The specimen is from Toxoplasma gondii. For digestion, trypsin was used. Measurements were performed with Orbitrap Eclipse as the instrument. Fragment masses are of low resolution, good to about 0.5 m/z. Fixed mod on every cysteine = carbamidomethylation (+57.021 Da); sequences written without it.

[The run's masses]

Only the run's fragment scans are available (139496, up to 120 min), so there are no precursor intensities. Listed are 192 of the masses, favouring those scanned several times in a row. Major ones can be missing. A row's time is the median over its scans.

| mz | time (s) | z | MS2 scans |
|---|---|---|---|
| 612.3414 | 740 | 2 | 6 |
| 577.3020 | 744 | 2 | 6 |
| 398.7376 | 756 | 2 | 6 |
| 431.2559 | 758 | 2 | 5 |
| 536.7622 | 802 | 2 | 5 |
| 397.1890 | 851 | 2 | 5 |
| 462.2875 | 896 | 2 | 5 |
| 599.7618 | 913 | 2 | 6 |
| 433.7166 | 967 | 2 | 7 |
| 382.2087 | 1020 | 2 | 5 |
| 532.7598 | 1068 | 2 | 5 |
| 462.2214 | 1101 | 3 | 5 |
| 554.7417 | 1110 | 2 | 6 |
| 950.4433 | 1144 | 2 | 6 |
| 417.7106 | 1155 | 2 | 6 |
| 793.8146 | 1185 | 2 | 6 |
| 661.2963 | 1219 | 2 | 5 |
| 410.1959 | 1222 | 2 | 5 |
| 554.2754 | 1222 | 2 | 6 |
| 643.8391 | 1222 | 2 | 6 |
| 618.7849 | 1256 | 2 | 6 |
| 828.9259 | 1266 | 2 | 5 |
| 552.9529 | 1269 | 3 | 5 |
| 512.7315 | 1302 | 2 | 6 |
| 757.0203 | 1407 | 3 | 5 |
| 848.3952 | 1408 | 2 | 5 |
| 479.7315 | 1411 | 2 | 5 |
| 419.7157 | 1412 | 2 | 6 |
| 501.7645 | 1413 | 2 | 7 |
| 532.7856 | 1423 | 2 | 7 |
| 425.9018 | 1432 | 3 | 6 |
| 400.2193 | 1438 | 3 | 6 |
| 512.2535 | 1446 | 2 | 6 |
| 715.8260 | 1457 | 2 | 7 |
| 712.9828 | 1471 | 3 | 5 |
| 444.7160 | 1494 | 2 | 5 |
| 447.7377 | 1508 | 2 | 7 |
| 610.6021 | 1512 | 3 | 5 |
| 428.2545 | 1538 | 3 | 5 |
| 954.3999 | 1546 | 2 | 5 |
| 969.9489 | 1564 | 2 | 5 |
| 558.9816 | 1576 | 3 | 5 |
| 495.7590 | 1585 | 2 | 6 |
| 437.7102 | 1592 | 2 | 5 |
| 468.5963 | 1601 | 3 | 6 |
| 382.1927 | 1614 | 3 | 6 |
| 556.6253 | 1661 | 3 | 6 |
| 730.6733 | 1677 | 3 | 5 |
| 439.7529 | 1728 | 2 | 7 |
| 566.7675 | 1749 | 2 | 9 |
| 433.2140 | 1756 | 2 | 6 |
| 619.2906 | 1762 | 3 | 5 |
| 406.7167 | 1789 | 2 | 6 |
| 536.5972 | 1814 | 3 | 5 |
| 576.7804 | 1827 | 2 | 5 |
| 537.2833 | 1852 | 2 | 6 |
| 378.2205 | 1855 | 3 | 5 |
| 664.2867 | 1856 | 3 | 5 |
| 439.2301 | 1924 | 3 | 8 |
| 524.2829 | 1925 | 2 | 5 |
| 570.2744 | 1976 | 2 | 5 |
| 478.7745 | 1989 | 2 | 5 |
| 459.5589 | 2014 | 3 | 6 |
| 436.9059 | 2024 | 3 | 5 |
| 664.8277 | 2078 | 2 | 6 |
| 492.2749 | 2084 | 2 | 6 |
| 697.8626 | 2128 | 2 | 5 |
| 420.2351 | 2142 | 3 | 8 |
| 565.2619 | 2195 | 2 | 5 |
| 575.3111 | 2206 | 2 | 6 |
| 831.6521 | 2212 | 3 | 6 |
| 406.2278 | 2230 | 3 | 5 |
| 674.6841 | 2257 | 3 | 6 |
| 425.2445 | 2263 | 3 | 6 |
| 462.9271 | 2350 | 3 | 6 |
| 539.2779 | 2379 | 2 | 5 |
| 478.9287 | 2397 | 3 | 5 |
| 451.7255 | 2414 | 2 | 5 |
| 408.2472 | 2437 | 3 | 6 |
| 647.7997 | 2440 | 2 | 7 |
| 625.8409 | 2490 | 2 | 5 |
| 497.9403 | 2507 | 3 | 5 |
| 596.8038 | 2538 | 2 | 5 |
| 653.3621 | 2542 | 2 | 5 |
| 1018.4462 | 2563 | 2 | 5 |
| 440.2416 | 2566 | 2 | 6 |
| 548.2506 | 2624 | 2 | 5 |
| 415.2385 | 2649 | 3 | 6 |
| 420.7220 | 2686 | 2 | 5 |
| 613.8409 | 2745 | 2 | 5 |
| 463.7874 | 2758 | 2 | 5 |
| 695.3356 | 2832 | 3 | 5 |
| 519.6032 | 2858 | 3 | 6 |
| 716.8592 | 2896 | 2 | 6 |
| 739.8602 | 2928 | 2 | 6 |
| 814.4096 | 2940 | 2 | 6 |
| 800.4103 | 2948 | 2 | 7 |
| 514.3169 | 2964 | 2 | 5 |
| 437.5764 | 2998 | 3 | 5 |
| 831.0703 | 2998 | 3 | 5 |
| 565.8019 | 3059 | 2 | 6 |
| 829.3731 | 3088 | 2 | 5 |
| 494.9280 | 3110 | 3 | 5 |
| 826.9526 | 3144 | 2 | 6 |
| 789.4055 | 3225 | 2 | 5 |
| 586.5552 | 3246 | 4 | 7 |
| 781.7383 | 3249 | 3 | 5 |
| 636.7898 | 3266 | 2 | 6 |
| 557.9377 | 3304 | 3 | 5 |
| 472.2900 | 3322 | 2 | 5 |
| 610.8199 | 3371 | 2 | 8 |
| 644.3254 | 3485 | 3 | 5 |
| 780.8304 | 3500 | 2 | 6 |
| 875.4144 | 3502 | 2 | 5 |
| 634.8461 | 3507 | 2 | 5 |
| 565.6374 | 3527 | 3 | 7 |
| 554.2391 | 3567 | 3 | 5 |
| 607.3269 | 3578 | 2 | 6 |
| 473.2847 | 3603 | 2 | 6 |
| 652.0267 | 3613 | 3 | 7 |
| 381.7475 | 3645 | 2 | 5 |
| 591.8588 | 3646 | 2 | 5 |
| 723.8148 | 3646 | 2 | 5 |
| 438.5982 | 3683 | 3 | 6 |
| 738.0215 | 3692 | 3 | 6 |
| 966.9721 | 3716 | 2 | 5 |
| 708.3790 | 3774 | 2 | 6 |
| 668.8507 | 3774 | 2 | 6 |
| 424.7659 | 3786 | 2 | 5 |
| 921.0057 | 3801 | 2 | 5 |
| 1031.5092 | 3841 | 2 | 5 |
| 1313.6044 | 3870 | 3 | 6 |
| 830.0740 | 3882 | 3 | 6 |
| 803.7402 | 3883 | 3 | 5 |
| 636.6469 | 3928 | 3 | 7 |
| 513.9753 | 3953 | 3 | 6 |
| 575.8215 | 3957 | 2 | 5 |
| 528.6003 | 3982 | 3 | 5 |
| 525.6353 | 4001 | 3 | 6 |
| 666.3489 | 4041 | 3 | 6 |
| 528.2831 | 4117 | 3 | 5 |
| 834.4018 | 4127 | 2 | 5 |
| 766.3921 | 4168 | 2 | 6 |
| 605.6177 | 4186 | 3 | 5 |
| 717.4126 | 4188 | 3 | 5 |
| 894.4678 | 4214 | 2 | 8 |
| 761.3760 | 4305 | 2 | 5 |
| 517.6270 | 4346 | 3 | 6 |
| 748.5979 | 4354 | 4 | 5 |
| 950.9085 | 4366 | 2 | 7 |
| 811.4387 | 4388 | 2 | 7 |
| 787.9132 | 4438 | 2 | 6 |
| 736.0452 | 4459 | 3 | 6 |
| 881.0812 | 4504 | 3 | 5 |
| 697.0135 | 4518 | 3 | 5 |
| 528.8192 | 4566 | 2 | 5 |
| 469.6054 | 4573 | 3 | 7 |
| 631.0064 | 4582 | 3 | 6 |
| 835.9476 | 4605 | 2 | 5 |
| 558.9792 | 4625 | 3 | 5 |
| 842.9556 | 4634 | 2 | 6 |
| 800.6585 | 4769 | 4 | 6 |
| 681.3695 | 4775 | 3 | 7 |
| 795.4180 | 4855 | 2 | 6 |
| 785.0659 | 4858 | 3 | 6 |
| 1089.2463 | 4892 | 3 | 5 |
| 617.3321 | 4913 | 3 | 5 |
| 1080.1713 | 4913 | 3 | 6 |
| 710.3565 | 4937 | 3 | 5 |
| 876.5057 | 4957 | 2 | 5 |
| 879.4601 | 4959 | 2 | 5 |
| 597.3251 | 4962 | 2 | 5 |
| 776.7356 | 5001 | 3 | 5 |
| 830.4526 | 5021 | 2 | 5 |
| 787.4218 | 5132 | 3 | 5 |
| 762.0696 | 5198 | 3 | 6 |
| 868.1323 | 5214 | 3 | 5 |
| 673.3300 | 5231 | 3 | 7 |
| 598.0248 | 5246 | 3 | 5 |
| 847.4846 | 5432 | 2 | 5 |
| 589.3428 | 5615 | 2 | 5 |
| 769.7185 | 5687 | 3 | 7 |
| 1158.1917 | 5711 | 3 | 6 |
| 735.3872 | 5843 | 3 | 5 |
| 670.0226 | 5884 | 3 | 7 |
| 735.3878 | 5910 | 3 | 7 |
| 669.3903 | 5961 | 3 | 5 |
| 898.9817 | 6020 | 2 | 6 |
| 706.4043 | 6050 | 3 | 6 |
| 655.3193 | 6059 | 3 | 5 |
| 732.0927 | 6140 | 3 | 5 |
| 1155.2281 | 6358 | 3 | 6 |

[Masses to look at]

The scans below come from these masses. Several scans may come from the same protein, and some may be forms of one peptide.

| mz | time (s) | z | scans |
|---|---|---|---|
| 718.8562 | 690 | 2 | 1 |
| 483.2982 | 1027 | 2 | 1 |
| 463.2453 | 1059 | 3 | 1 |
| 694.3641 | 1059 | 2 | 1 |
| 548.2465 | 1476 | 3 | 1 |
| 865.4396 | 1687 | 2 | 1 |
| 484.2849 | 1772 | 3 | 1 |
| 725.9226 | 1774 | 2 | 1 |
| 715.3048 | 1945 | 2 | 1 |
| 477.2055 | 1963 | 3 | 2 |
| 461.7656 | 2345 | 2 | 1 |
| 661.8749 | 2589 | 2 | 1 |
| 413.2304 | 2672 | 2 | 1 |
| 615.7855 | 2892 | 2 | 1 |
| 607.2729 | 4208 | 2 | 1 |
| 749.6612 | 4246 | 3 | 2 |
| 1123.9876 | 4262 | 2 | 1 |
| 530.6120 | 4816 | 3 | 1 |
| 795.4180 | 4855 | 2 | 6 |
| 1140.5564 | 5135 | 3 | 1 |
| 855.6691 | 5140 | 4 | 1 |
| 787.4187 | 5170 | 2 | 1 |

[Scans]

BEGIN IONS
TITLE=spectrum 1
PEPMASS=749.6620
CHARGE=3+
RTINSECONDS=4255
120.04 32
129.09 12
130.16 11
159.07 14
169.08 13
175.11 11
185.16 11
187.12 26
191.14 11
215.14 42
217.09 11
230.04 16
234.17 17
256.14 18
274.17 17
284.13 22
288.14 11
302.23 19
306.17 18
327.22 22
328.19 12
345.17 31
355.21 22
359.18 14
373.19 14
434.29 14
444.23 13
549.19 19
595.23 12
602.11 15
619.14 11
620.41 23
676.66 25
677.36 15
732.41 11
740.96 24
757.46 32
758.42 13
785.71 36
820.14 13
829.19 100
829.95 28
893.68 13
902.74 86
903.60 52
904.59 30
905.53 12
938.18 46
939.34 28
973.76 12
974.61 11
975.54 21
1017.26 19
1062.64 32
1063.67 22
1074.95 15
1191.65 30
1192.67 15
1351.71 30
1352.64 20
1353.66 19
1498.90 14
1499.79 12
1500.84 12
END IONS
Ion assignments:
y2	234.17
y4	434.29
y6	620.41
y7	757.46
y9	975.54
y10	1062.64
y11	1191.65
y12	1351.71
y12++	676.66
y14++	785.71
y15++	829.19
y16++	902.74
y16+++	602.11
y17++	938.18
y18++	973.76
y19++	1017.26
b2	215.14
b3	302.23
b4	373.19
b5	444.23
y13-H2O++	740.96
y15-H2O++	820.14
y16-H2O++	893.68
a3	274.17
a2 or b4++	187.12
y10+++ or b4-H2O	355.21
imm. F	120.04
y7 13C	758.42
y10 13C	1063.67
y11 13C	1192.67
y12 13C	1352.64
Best hit: VDSAAFSAFCESAFHADEASK
ID confidence: 99%
From: Myosin light chain 3, related protein (TGME49_250840, S8EP93)

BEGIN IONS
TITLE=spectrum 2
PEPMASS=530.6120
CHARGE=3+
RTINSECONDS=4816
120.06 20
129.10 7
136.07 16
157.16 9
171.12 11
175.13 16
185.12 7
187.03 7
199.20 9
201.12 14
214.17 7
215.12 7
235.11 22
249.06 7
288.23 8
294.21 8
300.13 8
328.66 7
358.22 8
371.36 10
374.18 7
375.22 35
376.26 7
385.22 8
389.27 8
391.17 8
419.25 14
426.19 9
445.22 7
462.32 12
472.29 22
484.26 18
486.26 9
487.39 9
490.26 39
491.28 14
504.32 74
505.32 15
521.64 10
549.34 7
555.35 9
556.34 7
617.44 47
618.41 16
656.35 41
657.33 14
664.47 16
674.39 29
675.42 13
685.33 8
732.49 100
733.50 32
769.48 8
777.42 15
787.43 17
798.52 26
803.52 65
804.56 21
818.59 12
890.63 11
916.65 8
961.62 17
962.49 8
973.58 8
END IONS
Ion assignments:
y1	175.13
y2	288.23
y3	375.22
y4	504.32
y5	617.44
y6	732.49
y7	803.52
y8	916.65
b2	249.06
b4	419.25
b5	490.26
b7	674.39
b8	787.43
b10	973.58
y1-H2O	157.16
y3-NH3	358.22
y4-H2O	486.26
b5-H2O	472.29
b7-H2O	656.35
b7-H2O++	328.66
b8-H2O	769.48
b8-H2O++	385.22
a5	462.32
b10++ or y4-NH3	487.39
y3 13C	376.26
b5 13C	491.28
y4 13C	505.32
y5 13C	618.41
b7-H2O 13C	657.33
b7 13C	675.42
y6 13C	733.50
y7 13C	804.56
Best hit: TM(+15.99)GLAPSLADIESLR
ID confidence: 99%
From: Myosin light chain 3, related protein (TGME49_250840, S8EP93)

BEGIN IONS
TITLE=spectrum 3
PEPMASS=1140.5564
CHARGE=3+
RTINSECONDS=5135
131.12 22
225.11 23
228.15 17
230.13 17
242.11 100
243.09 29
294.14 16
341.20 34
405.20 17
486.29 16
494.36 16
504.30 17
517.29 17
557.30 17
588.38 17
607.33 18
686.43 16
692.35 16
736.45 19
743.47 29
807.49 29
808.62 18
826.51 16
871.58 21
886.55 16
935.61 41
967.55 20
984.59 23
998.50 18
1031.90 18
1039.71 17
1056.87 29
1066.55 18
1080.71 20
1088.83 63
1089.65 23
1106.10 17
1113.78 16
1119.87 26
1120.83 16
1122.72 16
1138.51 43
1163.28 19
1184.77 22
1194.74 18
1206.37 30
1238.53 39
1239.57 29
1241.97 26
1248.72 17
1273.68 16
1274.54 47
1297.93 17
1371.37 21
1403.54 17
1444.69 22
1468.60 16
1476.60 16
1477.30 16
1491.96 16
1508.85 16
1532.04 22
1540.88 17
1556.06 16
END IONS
Ion assignments:
y2	294.14
y4	494.36
y5	607.33
y6	736.45
y7	807.49
y8	935.61
y10	1119.87
y11	1248.72
y18++	1031.90
y19++	1088.83
y20++	1138.51
y21++	1194.74
y22++	1238.53
y23++	1273.68
y26++	1476.60
b2	242.11
b3	341.20
y3-H2O	405.20
b2-NH3	225.11
a5	588.38
y7 13C	808.62
y10 13C	1120.83
Best hit: LQVQM(+15.99)EEASLVNENQAEEIEALKAELAEM(+15.99)K
ID confidence: 99%
From: Myosin light chain 3, related protein (TGME49_250840, S8EP93)

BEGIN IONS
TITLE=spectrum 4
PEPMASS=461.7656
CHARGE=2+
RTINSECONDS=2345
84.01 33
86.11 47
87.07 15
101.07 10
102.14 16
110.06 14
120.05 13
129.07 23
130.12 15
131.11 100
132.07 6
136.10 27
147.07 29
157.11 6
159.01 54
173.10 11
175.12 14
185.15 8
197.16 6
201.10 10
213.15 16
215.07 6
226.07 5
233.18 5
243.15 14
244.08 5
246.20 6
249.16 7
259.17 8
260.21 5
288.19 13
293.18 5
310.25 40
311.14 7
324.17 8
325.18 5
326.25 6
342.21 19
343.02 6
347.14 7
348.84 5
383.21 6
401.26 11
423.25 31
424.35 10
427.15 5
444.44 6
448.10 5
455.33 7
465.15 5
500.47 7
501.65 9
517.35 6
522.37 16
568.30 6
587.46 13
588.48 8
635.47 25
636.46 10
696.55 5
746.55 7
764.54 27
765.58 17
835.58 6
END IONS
Ion assignments:
y1	147.07
y2	310.25
y3	423.25
y4	522.37
y5	635.47
y6	764.54
y7	835.58
b2	159.01
b3	288.19
b4	401.26
y1-H2O	129.07
y2-NH3	293.18
y6-H2O	746.55
b4-H2O	383.21
a2	131.11
imm. L/I	86.11
imm. Y	136.10
y3 13C	424.35
y5 13C	636.46
y6 13C	765.58
Best hit: SAELVLYK
ID confidence: 99%
From: Myosin light chain 3, related protein (TGME49_250840, S8EP93)

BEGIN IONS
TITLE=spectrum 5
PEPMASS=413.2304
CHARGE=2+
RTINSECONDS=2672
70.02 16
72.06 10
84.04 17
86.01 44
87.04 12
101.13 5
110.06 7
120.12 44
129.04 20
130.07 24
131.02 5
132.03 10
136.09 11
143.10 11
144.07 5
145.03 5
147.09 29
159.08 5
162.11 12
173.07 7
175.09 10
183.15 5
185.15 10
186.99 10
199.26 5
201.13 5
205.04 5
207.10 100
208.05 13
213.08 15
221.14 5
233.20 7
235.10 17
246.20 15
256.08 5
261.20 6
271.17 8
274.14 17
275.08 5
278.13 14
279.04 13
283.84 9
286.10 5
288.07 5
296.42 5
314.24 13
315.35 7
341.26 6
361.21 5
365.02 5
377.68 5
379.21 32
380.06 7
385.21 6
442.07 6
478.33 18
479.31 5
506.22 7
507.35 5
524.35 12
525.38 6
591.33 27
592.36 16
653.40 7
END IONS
Ion assignments:
y1	147.09
y2	278.13
y3	379.21
y4	478.33
y5	591.33
b2	235.10
y1-H2O	129.04
y1-NH3	130.07
y2-NH3	261.20
a2	207.10
imm. V	72.06
imm. L/I	86.01
imm. F	120.12
y3 13C	380.06
y4 13C	479.31
Best hit: SFLVTMK
ID confidence: 90%
From: Myosin light chain 3, related protein (TGME49_250840, S8EP93)

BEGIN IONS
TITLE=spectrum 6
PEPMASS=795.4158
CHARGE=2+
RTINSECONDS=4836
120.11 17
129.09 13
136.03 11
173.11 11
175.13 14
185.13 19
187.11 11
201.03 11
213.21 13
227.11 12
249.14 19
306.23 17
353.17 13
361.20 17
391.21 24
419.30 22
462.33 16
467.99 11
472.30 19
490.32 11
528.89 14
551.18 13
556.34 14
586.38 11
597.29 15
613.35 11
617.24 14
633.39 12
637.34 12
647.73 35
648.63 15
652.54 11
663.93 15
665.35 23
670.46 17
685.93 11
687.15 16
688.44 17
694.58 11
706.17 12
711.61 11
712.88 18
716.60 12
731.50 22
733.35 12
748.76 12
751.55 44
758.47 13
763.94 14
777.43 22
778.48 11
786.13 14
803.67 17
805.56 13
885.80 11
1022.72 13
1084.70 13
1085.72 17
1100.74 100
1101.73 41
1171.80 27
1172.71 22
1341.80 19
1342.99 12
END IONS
The same neutral mass as scan 2, in a different charge state and at about the same time. Recurring here: scan 2's b2, b4, b5, y1 and y7.
Ion assignments:
y1	175.13
y7	803.67
y10	1100.74
y10++	551.18
y11	1171.80
y11++	586.38
y13	1341.80
b2	249.14
b3	306.23
b4	419.30
b5	490.32
b5-H2O	472.30
a4	391.21
a5	462.33
y10 13C	1101.73
y11 13C	1172.71
y13 13C	1342.99
Best hit: TM(+15.99)GLAPSLADIESLR
ID confidence: 99%
From: Myosin light chain 3, related protein (TGME49_250840, S8EP93)

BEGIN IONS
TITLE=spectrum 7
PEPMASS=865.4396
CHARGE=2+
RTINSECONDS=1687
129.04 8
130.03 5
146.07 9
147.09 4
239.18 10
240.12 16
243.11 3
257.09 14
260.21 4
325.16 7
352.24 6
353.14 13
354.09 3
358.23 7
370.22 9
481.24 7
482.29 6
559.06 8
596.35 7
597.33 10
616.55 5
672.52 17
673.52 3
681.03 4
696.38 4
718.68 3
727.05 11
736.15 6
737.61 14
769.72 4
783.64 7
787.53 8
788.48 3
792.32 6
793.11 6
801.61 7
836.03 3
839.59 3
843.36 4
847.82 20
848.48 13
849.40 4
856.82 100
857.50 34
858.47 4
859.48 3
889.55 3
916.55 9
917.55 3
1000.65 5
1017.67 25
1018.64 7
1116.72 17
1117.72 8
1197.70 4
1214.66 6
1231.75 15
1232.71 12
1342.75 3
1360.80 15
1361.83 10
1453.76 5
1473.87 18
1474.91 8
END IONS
Ion assignments:
y2	260.21
y5	672.52
y6	787.53
y7	916.55
y8	1017.67
y9	1116.72
y9++	559.06
y10	1231.75
y10++	616.55
y11	1360.80
y11++	681.03
y12	1473.87
y12++	737.61
y13++	801.61
b2	257.09
b3	370.22
y8-NH3	1000.65
b2-H2O	239.18
b2-NH3	240.12
b3-H2O	352.24
b3-NH3	353.14
b4-H2O	481.24
b5-H2O	596.35
b5-NH3	597.33
b6-NH3	696.38
b10-NH3	1197.70
b12-NH3	1453.76
b12-H2O++	727.05
precursor-H2O++	856.82
b3-NH3 13C	354.09
y5 13C	673.52
y6 13C	788.48
y7 13C	917.55
y8 13C	1018.64
y9 13C	1117.72
y10 13C	1232.71
y11 13C	1361.83
y12 13C	1474.91
Best hit: QQLEDVTEDRQQIK
ID confidence: 99%
From: Myosin light chain 3, related protein (TGME49_250840, S8EP93)

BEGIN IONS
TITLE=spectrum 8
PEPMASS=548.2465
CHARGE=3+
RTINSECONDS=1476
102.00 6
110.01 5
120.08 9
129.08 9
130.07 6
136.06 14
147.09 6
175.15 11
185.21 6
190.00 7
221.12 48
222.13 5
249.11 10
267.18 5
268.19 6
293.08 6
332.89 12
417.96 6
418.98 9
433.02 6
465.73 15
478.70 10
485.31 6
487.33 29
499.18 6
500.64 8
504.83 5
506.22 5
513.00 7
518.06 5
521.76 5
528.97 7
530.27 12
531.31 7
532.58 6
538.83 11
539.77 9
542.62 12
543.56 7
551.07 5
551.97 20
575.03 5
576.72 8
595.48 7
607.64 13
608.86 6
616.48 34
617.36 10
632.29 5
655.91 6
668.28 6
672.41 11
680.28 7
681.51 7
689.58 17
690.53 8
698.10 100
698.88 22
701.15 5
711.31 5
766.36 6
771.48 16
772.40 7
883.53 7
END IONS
Ion assignments:
y1	175.15
y5++	332.89
y7++	418.98
y8++	487.33
y9++	551.97
y10++	616.48
y11++	698.10
y12++	771.48
b2	249.11
a2	221.12
imm. H	110.01
imm. F	120.08
imm. Y	136.06
Best hit: TFYEEHGDEFRGR
ID confidence: 99%
From: Myosin light chain 3, related protein (TGME49_250840, S8EP93)

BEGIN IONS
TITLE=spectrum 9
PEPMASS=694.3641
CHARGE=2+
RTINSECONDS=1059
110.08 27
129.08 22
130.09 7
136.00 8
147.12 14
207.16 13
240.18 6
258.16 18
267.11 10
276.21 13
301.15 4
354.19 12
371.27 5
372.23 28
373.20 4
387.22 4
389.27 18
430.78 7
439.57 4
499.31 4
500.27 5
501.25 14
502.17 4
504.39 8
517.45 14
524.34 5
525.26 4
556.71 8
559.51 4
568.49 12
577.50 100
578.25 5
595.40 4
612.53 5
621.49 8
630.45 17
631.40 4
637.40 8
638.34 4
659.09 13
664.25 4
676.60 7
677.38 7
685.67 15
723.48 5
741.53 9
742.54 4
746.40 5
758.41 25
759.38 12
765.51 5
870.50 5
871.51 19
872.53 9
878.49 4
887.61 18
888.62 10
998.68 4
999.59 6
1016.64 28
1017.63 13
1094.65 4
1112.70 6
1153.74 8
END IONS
Ion assignments:
y1	147.12
y2	276.21
y3	389.27
y4	517.45
y5	630.45
y7	887.61
y8	1016.64
y9	1153.74
y9++	577.50
y10++	659.09
b3	372.23
b4	501.25
b6	758.41
b7	871.51
b9	1112.70
b10++	621.49
y1-H2O	129.08
y2-H2O	258.16
y4-H2O	499.31
y5-H2O	612.53
y6-NH3	741.53
y7-NH3	870.50
y8-H2O	998.68
y9-H2O++	568.49
b3-H2O	354.19
b9-H2O	1094.65
a2	207.16
precursor-H2O++	685.67
imm. H	110.08
imm. Y	136.00
b3 13C	373.20
b4 13C	502.17
y5 13C	631.40
y6-NH3 13C	742.54
b6 13C	759.38
b7 13C	872.53
y7 13C	888.62
y8 13C	1017.63
Best hit: AYHEEQIKLEK
ID confidence: 99%
From: Myosin light chain 3, related protein (TGME49_250840, S8EP93)

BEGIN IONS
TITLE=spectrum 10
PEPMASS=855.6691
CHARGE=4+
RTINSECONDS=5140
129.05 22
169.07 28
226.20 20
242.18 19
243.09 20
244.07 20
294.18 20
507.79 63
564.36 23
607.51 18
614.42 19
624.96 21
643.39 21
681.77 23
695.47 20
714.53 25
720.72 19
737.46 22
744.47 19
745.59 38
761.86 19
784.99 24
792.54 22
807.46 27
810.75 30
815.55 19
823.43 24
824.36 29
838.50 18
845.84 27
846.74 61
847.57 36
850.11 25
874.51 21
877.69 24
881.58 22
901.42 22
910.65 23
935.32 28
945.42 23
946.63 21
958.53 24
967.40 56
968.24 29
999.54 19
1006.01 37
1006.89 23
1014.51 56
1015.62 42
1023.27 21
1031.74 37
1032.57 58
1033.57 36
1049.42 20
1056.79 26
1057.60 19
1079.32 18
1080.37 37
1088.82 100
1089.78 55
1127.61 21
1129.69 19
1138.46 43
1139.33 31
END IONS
Same neutral mass as scan 3, in a different charge state and at about the same time. Shared peaks include that scan's b2, y2, y5, y7, y18++, y19++ and y20++.
Ion assignments:
y2	294.18
y5	607.51
y7	807.46
y11++	624.96
y14++	810.75
y17++	967.40
y18++	1031.74
y19++	1088.82
y20++	1138.46
b2	242.18
b6	745.59
b7	874.51
b8	945.42
b9	1032.57
b9-H2O	1014.51
b10-H2O	1127.61
b9-H2O 13C	1015.62
b9 13C	1033.57
Best hit: LQVQM(+15.99)EEASLVNENQAEEIEALKAELAEM(+15.99)K
ID confidence: 99%
From: Myosin light chain 3, related protein (TGME49_250840, S8EP93)

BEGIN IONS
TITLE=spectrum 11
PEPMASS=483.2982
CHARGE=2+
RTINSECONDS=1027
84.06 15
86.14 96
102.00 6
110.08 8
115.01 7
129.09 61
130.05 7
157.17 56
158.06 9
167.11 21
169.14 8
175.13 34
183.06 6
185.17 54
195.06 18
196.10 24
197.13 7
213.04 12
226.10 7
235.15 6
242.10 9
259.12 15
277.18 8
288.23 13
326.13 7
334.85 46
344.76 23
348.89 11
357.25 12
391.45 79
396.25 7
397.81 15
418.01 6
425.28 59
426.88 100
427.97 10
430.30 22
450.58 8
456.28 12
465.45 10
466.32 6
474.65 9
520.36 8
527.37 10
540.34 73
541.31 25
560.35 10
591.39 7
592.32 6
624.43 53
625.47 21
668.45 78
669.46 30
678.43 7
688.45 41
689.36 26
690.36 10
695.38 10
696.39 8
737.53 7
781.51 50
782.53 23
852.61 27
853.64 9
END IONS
Ion assignments:
y1	175.13
y2	288.23
y3	425.28
y4	540.34
y5	668.45
y5++	334.85
y6	781.51
y6++	391.45
y7	852.61
y7++	426.88
b2	185.17
b6	678.43
b7++	396.25
b2-H2O	167.11
a2 or y1-H2O	157.17
imm. H	110.08
y5 13C	669.46
y6 13C	782.53
y7 13C	853.64
Best hit: LALKDHLR
ID confidence: 99%
From: Myosin light chain 3, related protein (TGME49_250840, S8EP93)

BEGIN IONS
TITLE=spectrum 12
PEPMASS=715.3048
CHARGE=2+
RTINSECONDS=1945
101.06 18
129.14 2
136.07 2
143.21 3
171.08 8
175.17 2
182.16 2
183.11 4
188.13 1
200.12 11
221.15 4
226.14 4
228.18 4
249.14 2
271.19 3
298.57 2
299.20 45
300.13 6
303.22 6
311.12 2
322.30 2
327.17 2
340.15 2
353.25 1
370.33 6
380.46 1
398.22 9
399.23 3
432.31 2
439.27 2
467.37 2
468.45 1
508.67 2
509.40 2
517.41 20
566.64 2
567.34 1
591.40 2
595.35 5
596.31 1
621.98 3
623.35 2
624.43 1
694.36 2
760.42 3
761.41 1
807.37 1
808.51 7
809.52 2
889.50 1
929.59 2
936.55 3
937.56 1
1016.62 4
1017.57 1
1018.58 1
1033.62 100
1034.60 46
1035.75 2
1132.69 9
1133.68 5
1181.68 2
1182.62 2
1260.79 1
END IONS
Against scan 8, the neutral mass is about 213.12 Da lighter. Shared peaks include scan 8's b2 and y1. Shifted by that mass, divided by the ion's charge: scan 8's y11++ to 591.40 (y9++ here).
Ion assignments:
y1	175.17
y5	623.35
y6	760.42
y9	1181.68
y9++	591.40
b2	249.14
a2	221.15
imm. Y	136.07
y5 13C	624.43
y6 13C	761.41
y9 13C	1182.62
Best hit: TFYEEHGDEFR
ID confidence: 90%
From: Myosin light chain 3, related protein (TGME49_250840, S8EP93)

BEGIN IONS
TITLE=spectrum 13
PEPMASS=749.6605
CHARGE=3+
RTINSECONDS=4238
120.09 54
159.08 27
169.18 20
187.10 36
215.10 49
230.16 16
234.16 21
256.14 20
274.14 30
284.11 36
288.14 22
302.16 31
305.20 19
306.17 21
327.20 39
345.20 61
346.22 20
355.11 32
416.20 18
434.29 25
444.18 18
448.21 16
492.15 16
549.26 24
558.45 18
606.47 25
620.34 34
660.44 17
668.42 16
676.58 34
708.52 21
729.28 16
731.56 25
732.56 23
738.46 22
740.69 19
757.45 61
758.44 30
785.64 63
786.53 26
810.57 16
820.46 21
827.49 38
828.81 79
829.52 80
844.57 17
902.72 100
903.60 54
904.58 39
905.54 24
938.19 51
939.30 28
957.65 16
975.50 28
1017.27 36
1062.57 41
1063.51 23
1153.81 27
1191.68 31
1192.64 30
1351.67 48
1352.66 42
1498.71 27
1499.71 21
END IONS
Same precursor as scan 1 and at about the same time. Recurring here: scan 1's y11, y12, y12++, y14++, y15++, y16++, y17++ and y19++.
Ion assignments:
y2	234.16
y3	305.20
y4	434.29
y5	549.26
y6	620.34
y7	757.45
y9	975.50
y10	1062.57
y10+++	355.11
y11	1191.68
y12	1351.67
y12++	676.58
y13	1498.71
y14++	785.64
y15++	828.81
y16++	902.72
y17++	938.19
y19++	1017.27
b2	215.10
b3	302.16
b5	444.18
y3-NH3	288.14
b7-H2O	660.44
a2	187.10
a3	274.14
y4-H2O or a5	416.20
imm. F	120.09
y7 13C	758.44
y10 13C	1063.51
y11 13C	1192.64
y12 13C	1352.66
y13 13C	1499.71
Best hit: VDSAAFSAFCESAFHADEASK
ID confidence: 99%
From: Myosin light chain 3, related protein (TGME49_250840, S8EP93)

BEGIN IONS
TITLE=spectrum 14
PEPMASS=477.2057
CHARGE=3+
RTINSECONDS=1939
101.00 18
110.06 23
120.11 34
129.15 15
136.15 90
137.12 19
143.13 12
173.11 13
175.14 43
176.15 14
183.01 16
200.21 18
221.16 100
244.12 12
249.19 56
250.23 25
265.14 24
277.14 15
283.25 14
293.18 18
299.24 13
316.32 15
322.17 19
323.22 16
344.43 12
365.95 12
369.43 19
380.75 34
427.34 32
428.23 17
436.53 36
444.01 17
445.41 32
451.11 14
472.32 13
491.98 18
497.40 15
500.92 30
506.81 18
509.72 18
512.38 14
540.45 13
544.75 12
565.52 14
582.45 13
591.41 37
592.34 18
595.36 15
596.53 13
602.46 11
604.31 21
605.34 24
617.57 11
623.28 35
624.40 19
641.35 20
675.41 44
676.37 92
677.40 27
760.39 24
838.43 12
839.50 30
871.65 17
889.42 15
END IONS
Same neutral mass as scan 12, in a different charge state and at about the same time. Shared peaks include scan 12's b2, y1, y5, y6 and y9++.
Ion assignments:
y1	175.14
y2	322.17
y3	451.11
y5	623.28
y6	760.39
y6++	380.75
y7	889.42
y7++	445.41
y8++	509.72
y9++	591.41
b2	249.19
a2	221.16
imm. H	110.06
imm. F	120.11
imm. Y	136.15
y5 13C	624.40
Best hit: TFYEEHGDEFR
ID confidence: 99%
From: Myosin light chain 3, related protein (TGME49_250840, S8EP93)

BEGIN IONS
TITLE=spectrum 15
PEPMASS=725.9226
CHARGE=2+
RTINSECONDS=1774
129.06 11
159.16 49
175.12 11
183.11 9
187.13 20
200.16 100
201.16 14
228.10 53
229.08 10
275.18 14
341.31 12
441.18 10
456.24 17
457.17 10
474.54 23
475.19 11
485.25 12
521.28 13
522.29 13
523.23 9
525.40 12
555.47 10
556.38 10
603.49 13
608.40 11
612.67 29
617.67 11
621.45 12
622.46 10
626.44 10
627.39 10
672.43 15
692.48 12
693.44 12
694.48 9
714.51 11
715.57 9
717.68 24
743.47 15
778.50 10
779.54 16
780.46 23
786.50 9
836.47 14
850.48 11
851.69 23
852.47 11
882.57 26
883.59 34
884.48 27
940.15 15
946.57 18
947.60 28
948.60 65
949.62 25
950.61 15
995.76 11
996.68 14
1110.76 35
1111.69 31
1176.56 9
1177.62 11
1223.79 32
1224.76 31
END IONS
Ion assignments:
y2	275.18
y4	525.40
y5	626.44
y7	882.57
y8	995.76
y9	1110.76
y10	1223.79
y10++	612.67
b2	228.10
b3	341.31
b4	456.24
b10	1176.56
y5-H2O	608.40
a2	200.16
y9 13C	1111.69
y10 13C	1224.76
Best hit: NIIDLQQTHIKK
ID confidence: 99%
From: Myosin light chain 3, related protein (TGME49_250840, S8EP93)

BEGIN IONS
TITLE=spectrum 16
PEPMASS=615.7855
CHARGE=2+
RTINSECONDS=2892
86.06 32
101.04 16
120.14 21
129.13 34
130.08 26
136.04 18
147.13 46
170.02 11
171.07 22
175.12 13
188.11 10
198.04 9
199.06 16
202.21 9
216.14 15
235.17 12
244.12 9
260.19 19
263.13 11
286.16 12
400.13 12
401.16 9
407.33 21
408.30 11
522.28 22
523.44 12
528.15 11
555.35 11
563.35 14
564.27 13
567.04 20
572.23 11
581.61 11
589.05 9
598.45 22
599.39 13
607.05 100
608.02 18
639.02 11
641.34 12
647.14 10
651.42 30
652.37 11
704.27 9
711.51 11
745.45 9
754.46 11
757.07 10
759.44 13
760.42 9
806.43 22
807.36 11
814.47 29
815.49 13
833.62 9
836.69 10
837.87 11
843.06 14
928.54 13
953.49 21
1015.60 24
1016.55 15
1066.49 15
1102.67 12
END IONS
Ion assignments:
y1	147.13
y2	260.19
y3	407.33
y4	522.28
y5	651.42
y6	814.47
y7	928.54
y8	1015.60
y9	1102.67
b2	216.14
y1-H2O	129.13
b2-H2O	198.04
b2-NH3	199.06
b3-NH3	286.16
b4-NH3	400.13
b5-NH3	563.35
b7-H2O	806.43
b8-H2O	953.49
b9-H2O	1066.49
a1	101.04
a2	188.11
precursor-H2O++	607.05
imm. L/I	86.06
imm. F	120.14
imm. Y	136.04
y5 13C	652.37
y6 13C	815.49
y8 13C	1016.55
Best hit: QSSNYEDFLK
ID confidence: 99%
From: Myosin light chain 3, related protein (TGME49_250840, S8EP93)

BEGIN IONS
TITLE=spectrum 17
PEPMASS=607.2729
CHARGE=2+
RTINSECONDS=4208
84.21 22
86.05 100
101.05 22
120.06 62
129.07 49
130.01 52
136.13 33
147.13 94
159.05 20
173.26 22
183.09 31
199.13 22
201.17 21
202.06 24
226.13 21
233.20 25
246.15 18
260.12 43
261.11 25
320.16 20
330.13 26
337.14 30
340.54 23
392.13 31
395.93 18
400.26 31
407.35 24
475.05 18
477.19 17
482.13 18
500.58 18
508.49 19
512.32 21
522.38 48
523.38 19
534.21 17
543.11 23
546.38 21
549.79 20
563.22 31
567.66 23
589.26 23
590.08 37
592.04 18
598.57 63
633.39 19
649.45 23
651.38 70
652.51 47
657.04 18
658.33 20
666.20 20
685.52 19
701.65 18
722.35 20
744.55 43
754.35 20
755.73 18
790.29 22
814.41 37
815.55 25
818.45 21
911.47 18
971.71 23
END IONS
Relative to scan 16, the neutral mass is about 17.03 Da lighter. The peaks in common include that scan's y1, y2, y3, y4, y5 and y6. Moved by the same mass: that scan's b2 to 199.13.
Ion assignments:
y1	147.13
y2	260.12
y3	407.35
y4	522.38
y5	651.38
y6	814.41
y8++	508.49
b2	199.13
b4	400.26
b5	563.22
y1-H2O	129.07
y5-H2O	633.39
y7-NH3	911.47
b7-NH3	790.29
precursor-H2O++	598.57
imm. L/I	86.05
imm. F	120.06
imm. Y	136.13
y4 13C	523.38
y6 13C	815.55
Best hit: (-17.03)-QSSNYEDFLK
ID confidence: 99%
From: Myosin light chain 3, related protein (TGME49_250840, S8EP93)

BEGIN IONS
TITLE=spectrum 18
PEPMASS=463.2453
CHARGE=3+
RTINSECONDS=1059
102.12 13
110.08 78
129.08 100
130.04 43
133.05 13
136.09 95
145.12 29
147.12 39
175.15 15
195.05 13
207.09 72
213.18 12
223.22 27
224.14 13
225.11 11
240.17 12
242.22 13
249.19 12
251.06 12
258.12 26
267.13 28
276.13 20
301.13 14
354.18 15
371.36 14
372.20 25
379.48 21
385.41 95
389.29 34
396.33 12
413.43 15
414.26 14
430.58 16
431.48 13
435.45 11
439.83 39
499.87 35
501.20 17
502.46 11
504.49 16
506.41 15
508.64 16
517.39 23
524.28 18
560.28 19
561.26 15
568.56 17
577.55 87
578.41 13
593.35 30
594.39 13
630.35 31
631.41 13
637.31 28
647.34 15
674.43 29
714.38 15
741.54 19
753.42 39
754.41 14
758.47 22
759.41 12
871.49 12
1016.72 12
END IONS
Same neutral mass as scan 9, in a different charge state and at about the same time. Recurring here: that scan's b4, b7, y1, y2, y3, y4, y8 and y9++.
Ion assignments:
y1	147.12
y2	276.13
y3	389.29
y4	517.39
y6	758.47
y8	1016.72
y9++	577.55
y9+++	385.41
y10+++	439.83
b3	372.20
b4	501.20
b7	871.49
y1-H2O	129.08
b3-H2O	354.18
a2	207.09
y5 or b5	630.35
imm. H	110.08
imm. Y	136.09
y6 13C	759.41
Best hit: AYHEEQIKLEK
ID confidence: 99%
From: Myosin light chain 3, related protein (TGME49_250840, S8EP93)

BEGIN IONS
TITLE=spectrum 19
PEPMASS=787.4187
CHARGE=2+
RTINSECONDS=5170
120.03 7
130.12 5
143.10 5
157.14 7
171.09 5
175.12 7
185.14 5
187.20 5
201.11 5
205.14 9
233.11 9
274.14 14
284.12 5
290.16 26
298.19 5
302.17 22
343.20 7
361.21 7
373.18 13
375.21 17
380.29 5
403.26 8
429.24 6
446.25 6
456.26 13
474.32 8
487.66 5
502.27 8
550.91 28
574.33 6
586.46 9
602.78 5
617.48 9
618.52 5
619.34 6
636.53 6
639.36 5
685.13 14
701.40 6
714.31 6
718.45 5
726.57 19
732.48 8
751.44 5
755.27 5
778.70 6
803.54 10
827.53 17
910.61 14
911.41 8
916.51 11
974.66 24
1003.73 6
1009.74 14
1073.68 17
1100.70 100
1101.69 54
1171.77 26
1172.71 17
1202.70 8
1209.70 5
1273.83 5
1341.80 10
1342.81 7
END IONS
Relative to scan 2, the neutral mass is about 15.99 Da lighter. The peaks in common include that scan's y1, y3, y5, y6, y7 and y8. Shifted by that mass: scan 2's b2 to 233.11, b4 to 403.26, b5 to 474.32.
Ion assignments:
y1	175.12
y3	375.21
y5	617.48
y6	732.48
y7	803.54
y8	916.51
y9	1003.73
y9++	502.27
y10	1100.70
y10++	550.91
y11	1171.77
y11++	586.46
y13	1341.80
b2	233.11
b3	290.16
b4	403.26
b5	474.32
y1-H2O	157.14
y6-H2O	714.31
b5-H2O	456.26
a2	205.14
a5	446.25
precursor-H2O++	778.70
y10 13C	1101.69
y11 13C	1172.71
y13 13C	1342.81
Best hit: TMGLAPSLADIESLR
ID confidence: 99%
From: Myosin light chain 3, related protein (TGME49_250840, S8EP93)

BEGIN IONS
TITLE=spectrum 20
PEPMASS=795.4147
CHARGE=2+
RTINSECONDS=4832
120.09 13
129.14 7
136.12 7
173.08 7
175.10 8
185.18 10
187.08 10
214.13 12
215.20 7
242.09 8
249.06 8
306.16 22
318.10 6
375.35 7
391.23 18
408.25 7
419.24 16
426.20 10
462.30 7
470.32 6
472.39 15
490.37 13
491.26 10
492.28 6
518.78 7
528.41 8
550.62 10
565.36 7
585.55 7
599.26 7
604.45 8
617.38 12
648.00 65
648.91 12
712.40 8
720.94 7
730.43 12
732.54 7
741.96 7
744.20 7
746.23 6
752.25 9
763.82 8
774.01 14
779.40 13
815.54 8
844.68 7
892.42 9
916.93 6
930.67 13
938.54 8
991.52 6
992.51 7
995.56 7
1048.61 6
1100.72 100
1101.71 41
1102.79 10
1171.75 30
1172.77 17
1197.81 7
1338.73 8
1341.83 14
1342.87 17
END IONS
The same neutral mass as scan 2, in a different charge state and at about the same time. Recurring here: scan 2's b2, b4, b5, y1, y3, y5 and y6.
Ion assignments:
y1	175.10
y3	375.35
y5	617.38
y6	732.54
y10	1100.72
y11	1171.75
y13	1341.83
b2	249.06
b3	306.16
b4	419.24
b5	490.37
b5-H2O	472.39
b12-H2O	1197.81
a4	391.23
a5	462.30
y10 13C	1101.71
y11 13C	1172.77
Best hit: TM(+15.99)GLAPSLADIESLR
ID confidence: 99%
From: Myosin light chain 3, related protein (TGME49_250840, S8EP93)

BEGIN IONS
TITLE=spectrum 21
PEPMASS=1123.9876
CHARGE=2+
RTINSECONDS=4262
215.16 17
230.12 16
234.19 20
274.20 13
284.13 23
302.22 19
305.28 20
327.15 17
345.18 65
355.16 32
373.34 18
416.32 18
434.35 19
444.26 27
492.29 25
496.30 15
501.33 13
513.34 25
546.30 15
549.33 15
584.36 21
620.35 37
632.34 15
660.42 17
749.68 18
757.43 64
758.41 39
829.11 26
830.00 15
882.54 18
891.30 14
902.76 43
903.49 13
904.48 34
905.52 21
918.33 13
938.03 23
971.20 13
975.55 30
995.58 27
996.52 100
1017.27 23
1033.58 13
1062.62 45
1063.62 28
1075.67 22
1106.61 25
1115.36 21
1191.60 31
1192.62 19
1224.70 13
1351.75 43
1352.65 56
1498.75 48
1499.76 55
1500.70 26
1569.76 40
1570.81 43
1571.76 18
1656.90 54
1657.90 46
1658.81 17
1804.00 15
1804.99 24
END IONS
Same neutral mass as scan 13, at another charge and at about the same time. Shared peaks include scan 13's y10, y11, y12, y13, y15++, y16++, y17++ and y19++.
Ion assignments:
y2	234.19
y3	305.28
y4	434.35
y5	549.33
y6	620.35
y7	757.43
y8	904.48
y9	975.55
y10	1062.62
y11	1191.60
y12	1351.75
y13	1498.75
y14	1569.76
y15	1656.90
y15++	829.11
y16	1804.00
y16++	902.76
y17++	938.03
y19++	1017.27
b2	215.16
b3	302.22
b4	373.34
b5	444.26
b3-H2O	284.13
b4-H2O	355.16
b7-H2O	660.42
a3	274.20
a5 or y4-H2O	416.32
precursor-H2O++	1115.36
y7 13C	758.41
y8 13C	905.52
y10 13C	1063.62
y11 13C	1192.62
y13 13C	1499.76
y14 13C	1570.81
y15 13C	1657.90
Best hit: VDSAAFSAFCESAFHADEASK
ID confidence: 99%
From: Myosin light chain 3, related protein (TGME49_250840, S8EP93)

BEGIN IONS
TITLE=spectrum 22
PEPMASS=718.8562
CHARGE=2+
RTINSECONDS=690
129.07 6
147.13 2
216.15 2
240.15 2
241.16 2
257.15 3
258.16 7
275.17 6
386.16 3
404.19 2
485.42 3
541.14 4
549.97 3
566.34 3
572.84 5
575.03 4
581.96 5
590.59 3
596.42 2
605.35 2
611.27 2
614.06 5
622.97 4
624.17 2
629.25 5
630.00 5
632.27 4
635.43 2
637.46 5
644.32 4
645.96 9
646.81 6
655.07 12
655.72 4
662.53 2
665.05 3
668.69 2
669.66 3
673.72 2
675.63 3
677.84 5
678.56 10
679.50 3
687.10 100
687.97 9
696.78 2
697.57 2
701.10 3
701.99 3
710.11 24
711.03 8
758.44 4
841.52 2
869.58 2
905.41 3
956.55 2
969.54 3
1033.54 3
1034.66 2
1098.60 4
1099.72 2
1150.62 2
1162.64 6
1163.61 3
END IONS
Ion assignments:
y1	147.13
y2	275.17
y3	404.19
b5	629.25
b6	758.44
b7	905.41
b10++	645.96
y1-H2O	129.07
y2-H2O	257.15
y3-H2O	386.16
b2-H2O	240.15
b2-NH3	241.16
b5-H2O	611.27
precursor-H2O++	710.11
Best hit: TRELEEM(+15.99)KEQK
ID confidence: 95%
From: Myosin light chain 3, related protein (TGME49_250840, S8EP93)

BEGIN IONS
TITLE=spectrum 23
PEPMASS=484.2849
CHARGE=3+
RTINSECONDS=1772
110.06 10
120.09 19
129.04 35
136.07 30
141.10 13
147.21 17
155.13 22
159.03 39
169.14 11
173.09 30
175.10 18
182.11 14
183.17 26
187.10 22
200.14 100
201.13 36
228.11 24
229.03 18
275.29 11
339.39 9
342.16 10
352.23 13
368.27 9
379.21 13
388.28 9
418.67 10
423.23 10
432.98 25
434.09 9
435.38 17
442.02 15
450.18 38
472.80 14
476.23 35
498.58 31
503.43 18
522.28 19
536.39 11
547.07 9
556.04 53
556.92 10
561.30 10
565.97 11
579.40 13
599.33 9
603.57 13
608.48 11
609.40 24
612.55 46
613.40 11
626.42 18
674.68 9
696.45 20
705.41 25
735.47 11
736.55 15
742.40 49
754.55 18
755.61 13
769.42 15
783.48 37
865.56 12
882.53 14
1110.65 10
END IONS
Same neutral mass as scan 15, at another charge and at about the same time. The peaks in common include that scan's b2, y2, y5, y7, y9 and y10++.
Ion assignments:
y1	147.21
y2	275.29
y3	388.28
y5	626.42
y6	754.55
y7	882.53
y7++	442.02
y8++	498.58
y9	1110.65
y9++	556.04
y10++	612.55
b2	228.11
y1-H2O	129.04
y5-H2O	608.48
y5-NH3	609.40
a2	200.14
imm. H	110.06
Best hit: NIIDLQQTHIKK
ID confidence: 99%
From: Myosin light chain 3, related protein (TGME49_250840, S8EP93)

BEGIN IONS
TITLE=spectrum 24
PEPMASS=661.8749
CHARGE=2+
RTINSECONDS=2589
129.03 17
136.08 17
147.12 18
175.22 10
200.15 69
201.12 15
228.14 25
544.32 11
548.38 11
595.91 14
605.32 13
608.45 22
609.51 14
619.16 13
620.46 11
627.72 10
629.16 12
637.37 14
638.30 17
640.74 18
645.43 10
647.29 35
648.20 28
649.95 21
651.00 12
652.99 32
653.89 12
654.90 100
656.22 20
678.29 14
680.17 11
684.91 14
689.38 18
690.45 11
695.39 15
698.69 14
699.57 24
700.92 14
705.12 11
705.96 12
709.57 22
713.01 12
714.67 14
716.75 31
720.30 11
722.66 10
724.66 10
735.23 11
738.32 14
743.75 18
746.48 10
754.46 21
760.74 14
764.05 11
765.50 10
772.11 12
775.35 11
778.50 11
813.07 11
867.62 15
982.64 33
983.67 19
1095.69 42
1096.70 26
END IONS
Compared with scan 15, the neutral mass is about 128.10 Da lighter. Recurring here: scan 15's b2. Shifted by that mass: that scan's y2 to 147.12 (y1 here), y7 to 754.46 (y6 here), y8 to 867.62 (y7 here), y9 to 982.64 (y8 here), y10 to 1095.69 (y9 here).
Ion assignments:
y1	147.12
y6	754.46
y7	867.62
y8	982.64
y9	1095.69
y9++	548.38
b2	228.14
a2	200.15
precursor-H2O++	652.99
y8 13C	983.67
y9 13C	1096.70
Best hit: NIIDLQQTHIK
ID confidence: 85%
Next best: none of these (confidence 15%)
From: Myosin light chain 3, related protein (TGME49_250840, S8EP93)

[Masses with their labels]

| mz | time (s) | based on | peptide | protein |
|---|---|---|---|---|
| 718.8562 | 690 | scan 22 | TRELEEM(+15.99)KEQK | Myosin light chain 3, related protein (S8EP93) |
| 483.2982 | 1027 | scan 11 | LALKDHLR | Myosin light chain 3, related protein (S8EP93) |
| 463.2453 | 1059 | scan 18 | AYHEEQIKLEK | Myosin light chain 3, related protein (S8EP93) |
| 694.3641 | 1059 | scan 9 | AYHEEQIKLEK | Myosin light chain 3, related protein (S8EP93) |
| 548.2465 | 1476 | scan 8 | TFYEEHGDEFRGR | Myosin light chain 3, related protein (S8EP93) |
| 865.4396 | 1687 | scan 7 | QQLEDVTEDRQQIK | Myosin light chain 3, related protein (S8EP93) |
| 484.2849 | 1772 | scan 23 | NIIDLQQTHIKK | Myosin light chain 3, related protein (S8EP93) |
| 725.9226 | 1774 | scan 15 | NIIDLQQTHIKK | Myosin light chain 3, related protein (S8EP93) |
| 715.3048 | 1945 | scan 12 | TFYEEHGDEFR | Myosin light chain 3, related protein (S8EP93) |
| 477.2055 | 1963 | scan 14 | TFYEEHGDEFR | Myosin light chain 3, related protein (S8EP93) |
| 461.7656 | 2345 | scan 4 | SAELVLYK | Myosin light chain 3, related protein (S8EP93) |
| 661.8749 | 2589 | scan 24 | NIIDLQQTHIK | Myosin light chain 3, related protein (S8EP93) |
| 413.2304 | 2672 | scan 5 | SFLVTMK | Myosin light chain 3, related protein (S8EP93) |
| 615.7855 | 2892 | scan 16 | QSSNYEDFLK | Myosin light chain 3, related protein (S8EP93) |
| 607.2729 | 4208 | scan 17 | (-17.03)-QSSNYEDFLK | Myosin light chain 3, related protein (S8EP93) |
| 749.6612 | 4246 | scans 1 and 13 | VDSAAFSAFCESAFHADEASK | Myosin light chain 3, related protein (S8EP93) |
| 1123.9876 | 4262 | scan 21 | VDSAAFSAFCESAFHADEASK | Myosin light chain 3, related protein (S8EP93) |
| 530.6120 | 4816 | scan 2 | TM(+15.99)GLAPSLADIESLR | Myosin light chain 3, related protein (S8EP93) |
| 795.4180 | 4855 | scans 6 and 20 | TM(+15.99)GLAPSLADIESLR | Myosin light chain 3, related protein (S8EP93) |
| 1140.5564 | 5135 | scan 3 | LQVQM(+15.99)EEASLVNENQAEEIEALKAELAEM(+15.99)K | Myosin light chain 3, related protein (S8EP93) |
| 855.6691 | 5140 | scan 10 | LQVQM(+15.99)EEASLVNENQAEEIEALKAELAEM(+15.99)K | Myosin light chain 3, related protein (S8EP93) |
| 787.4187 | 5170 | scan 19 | TMGLAPSLADIESLR | Myosin light chain 3, related protein (S8EP93) |

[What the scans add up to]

- Scans 1, 2, 3, 4, 5, 6, 7, 8, 9, 10, 11, 12, 13, 14, 15, 16, 17, 18, 19, 20, 21, 22, 23 and 24: 14 peptides of Myosin light chain 3, related protein (TGME49_250840, S8EP93). These scans cover residues 388-394, 437-444, 477-506, 522-532, 562-583, 619-629, 655-676, 697-709, 776-790 and 798-818 of its 885 residues.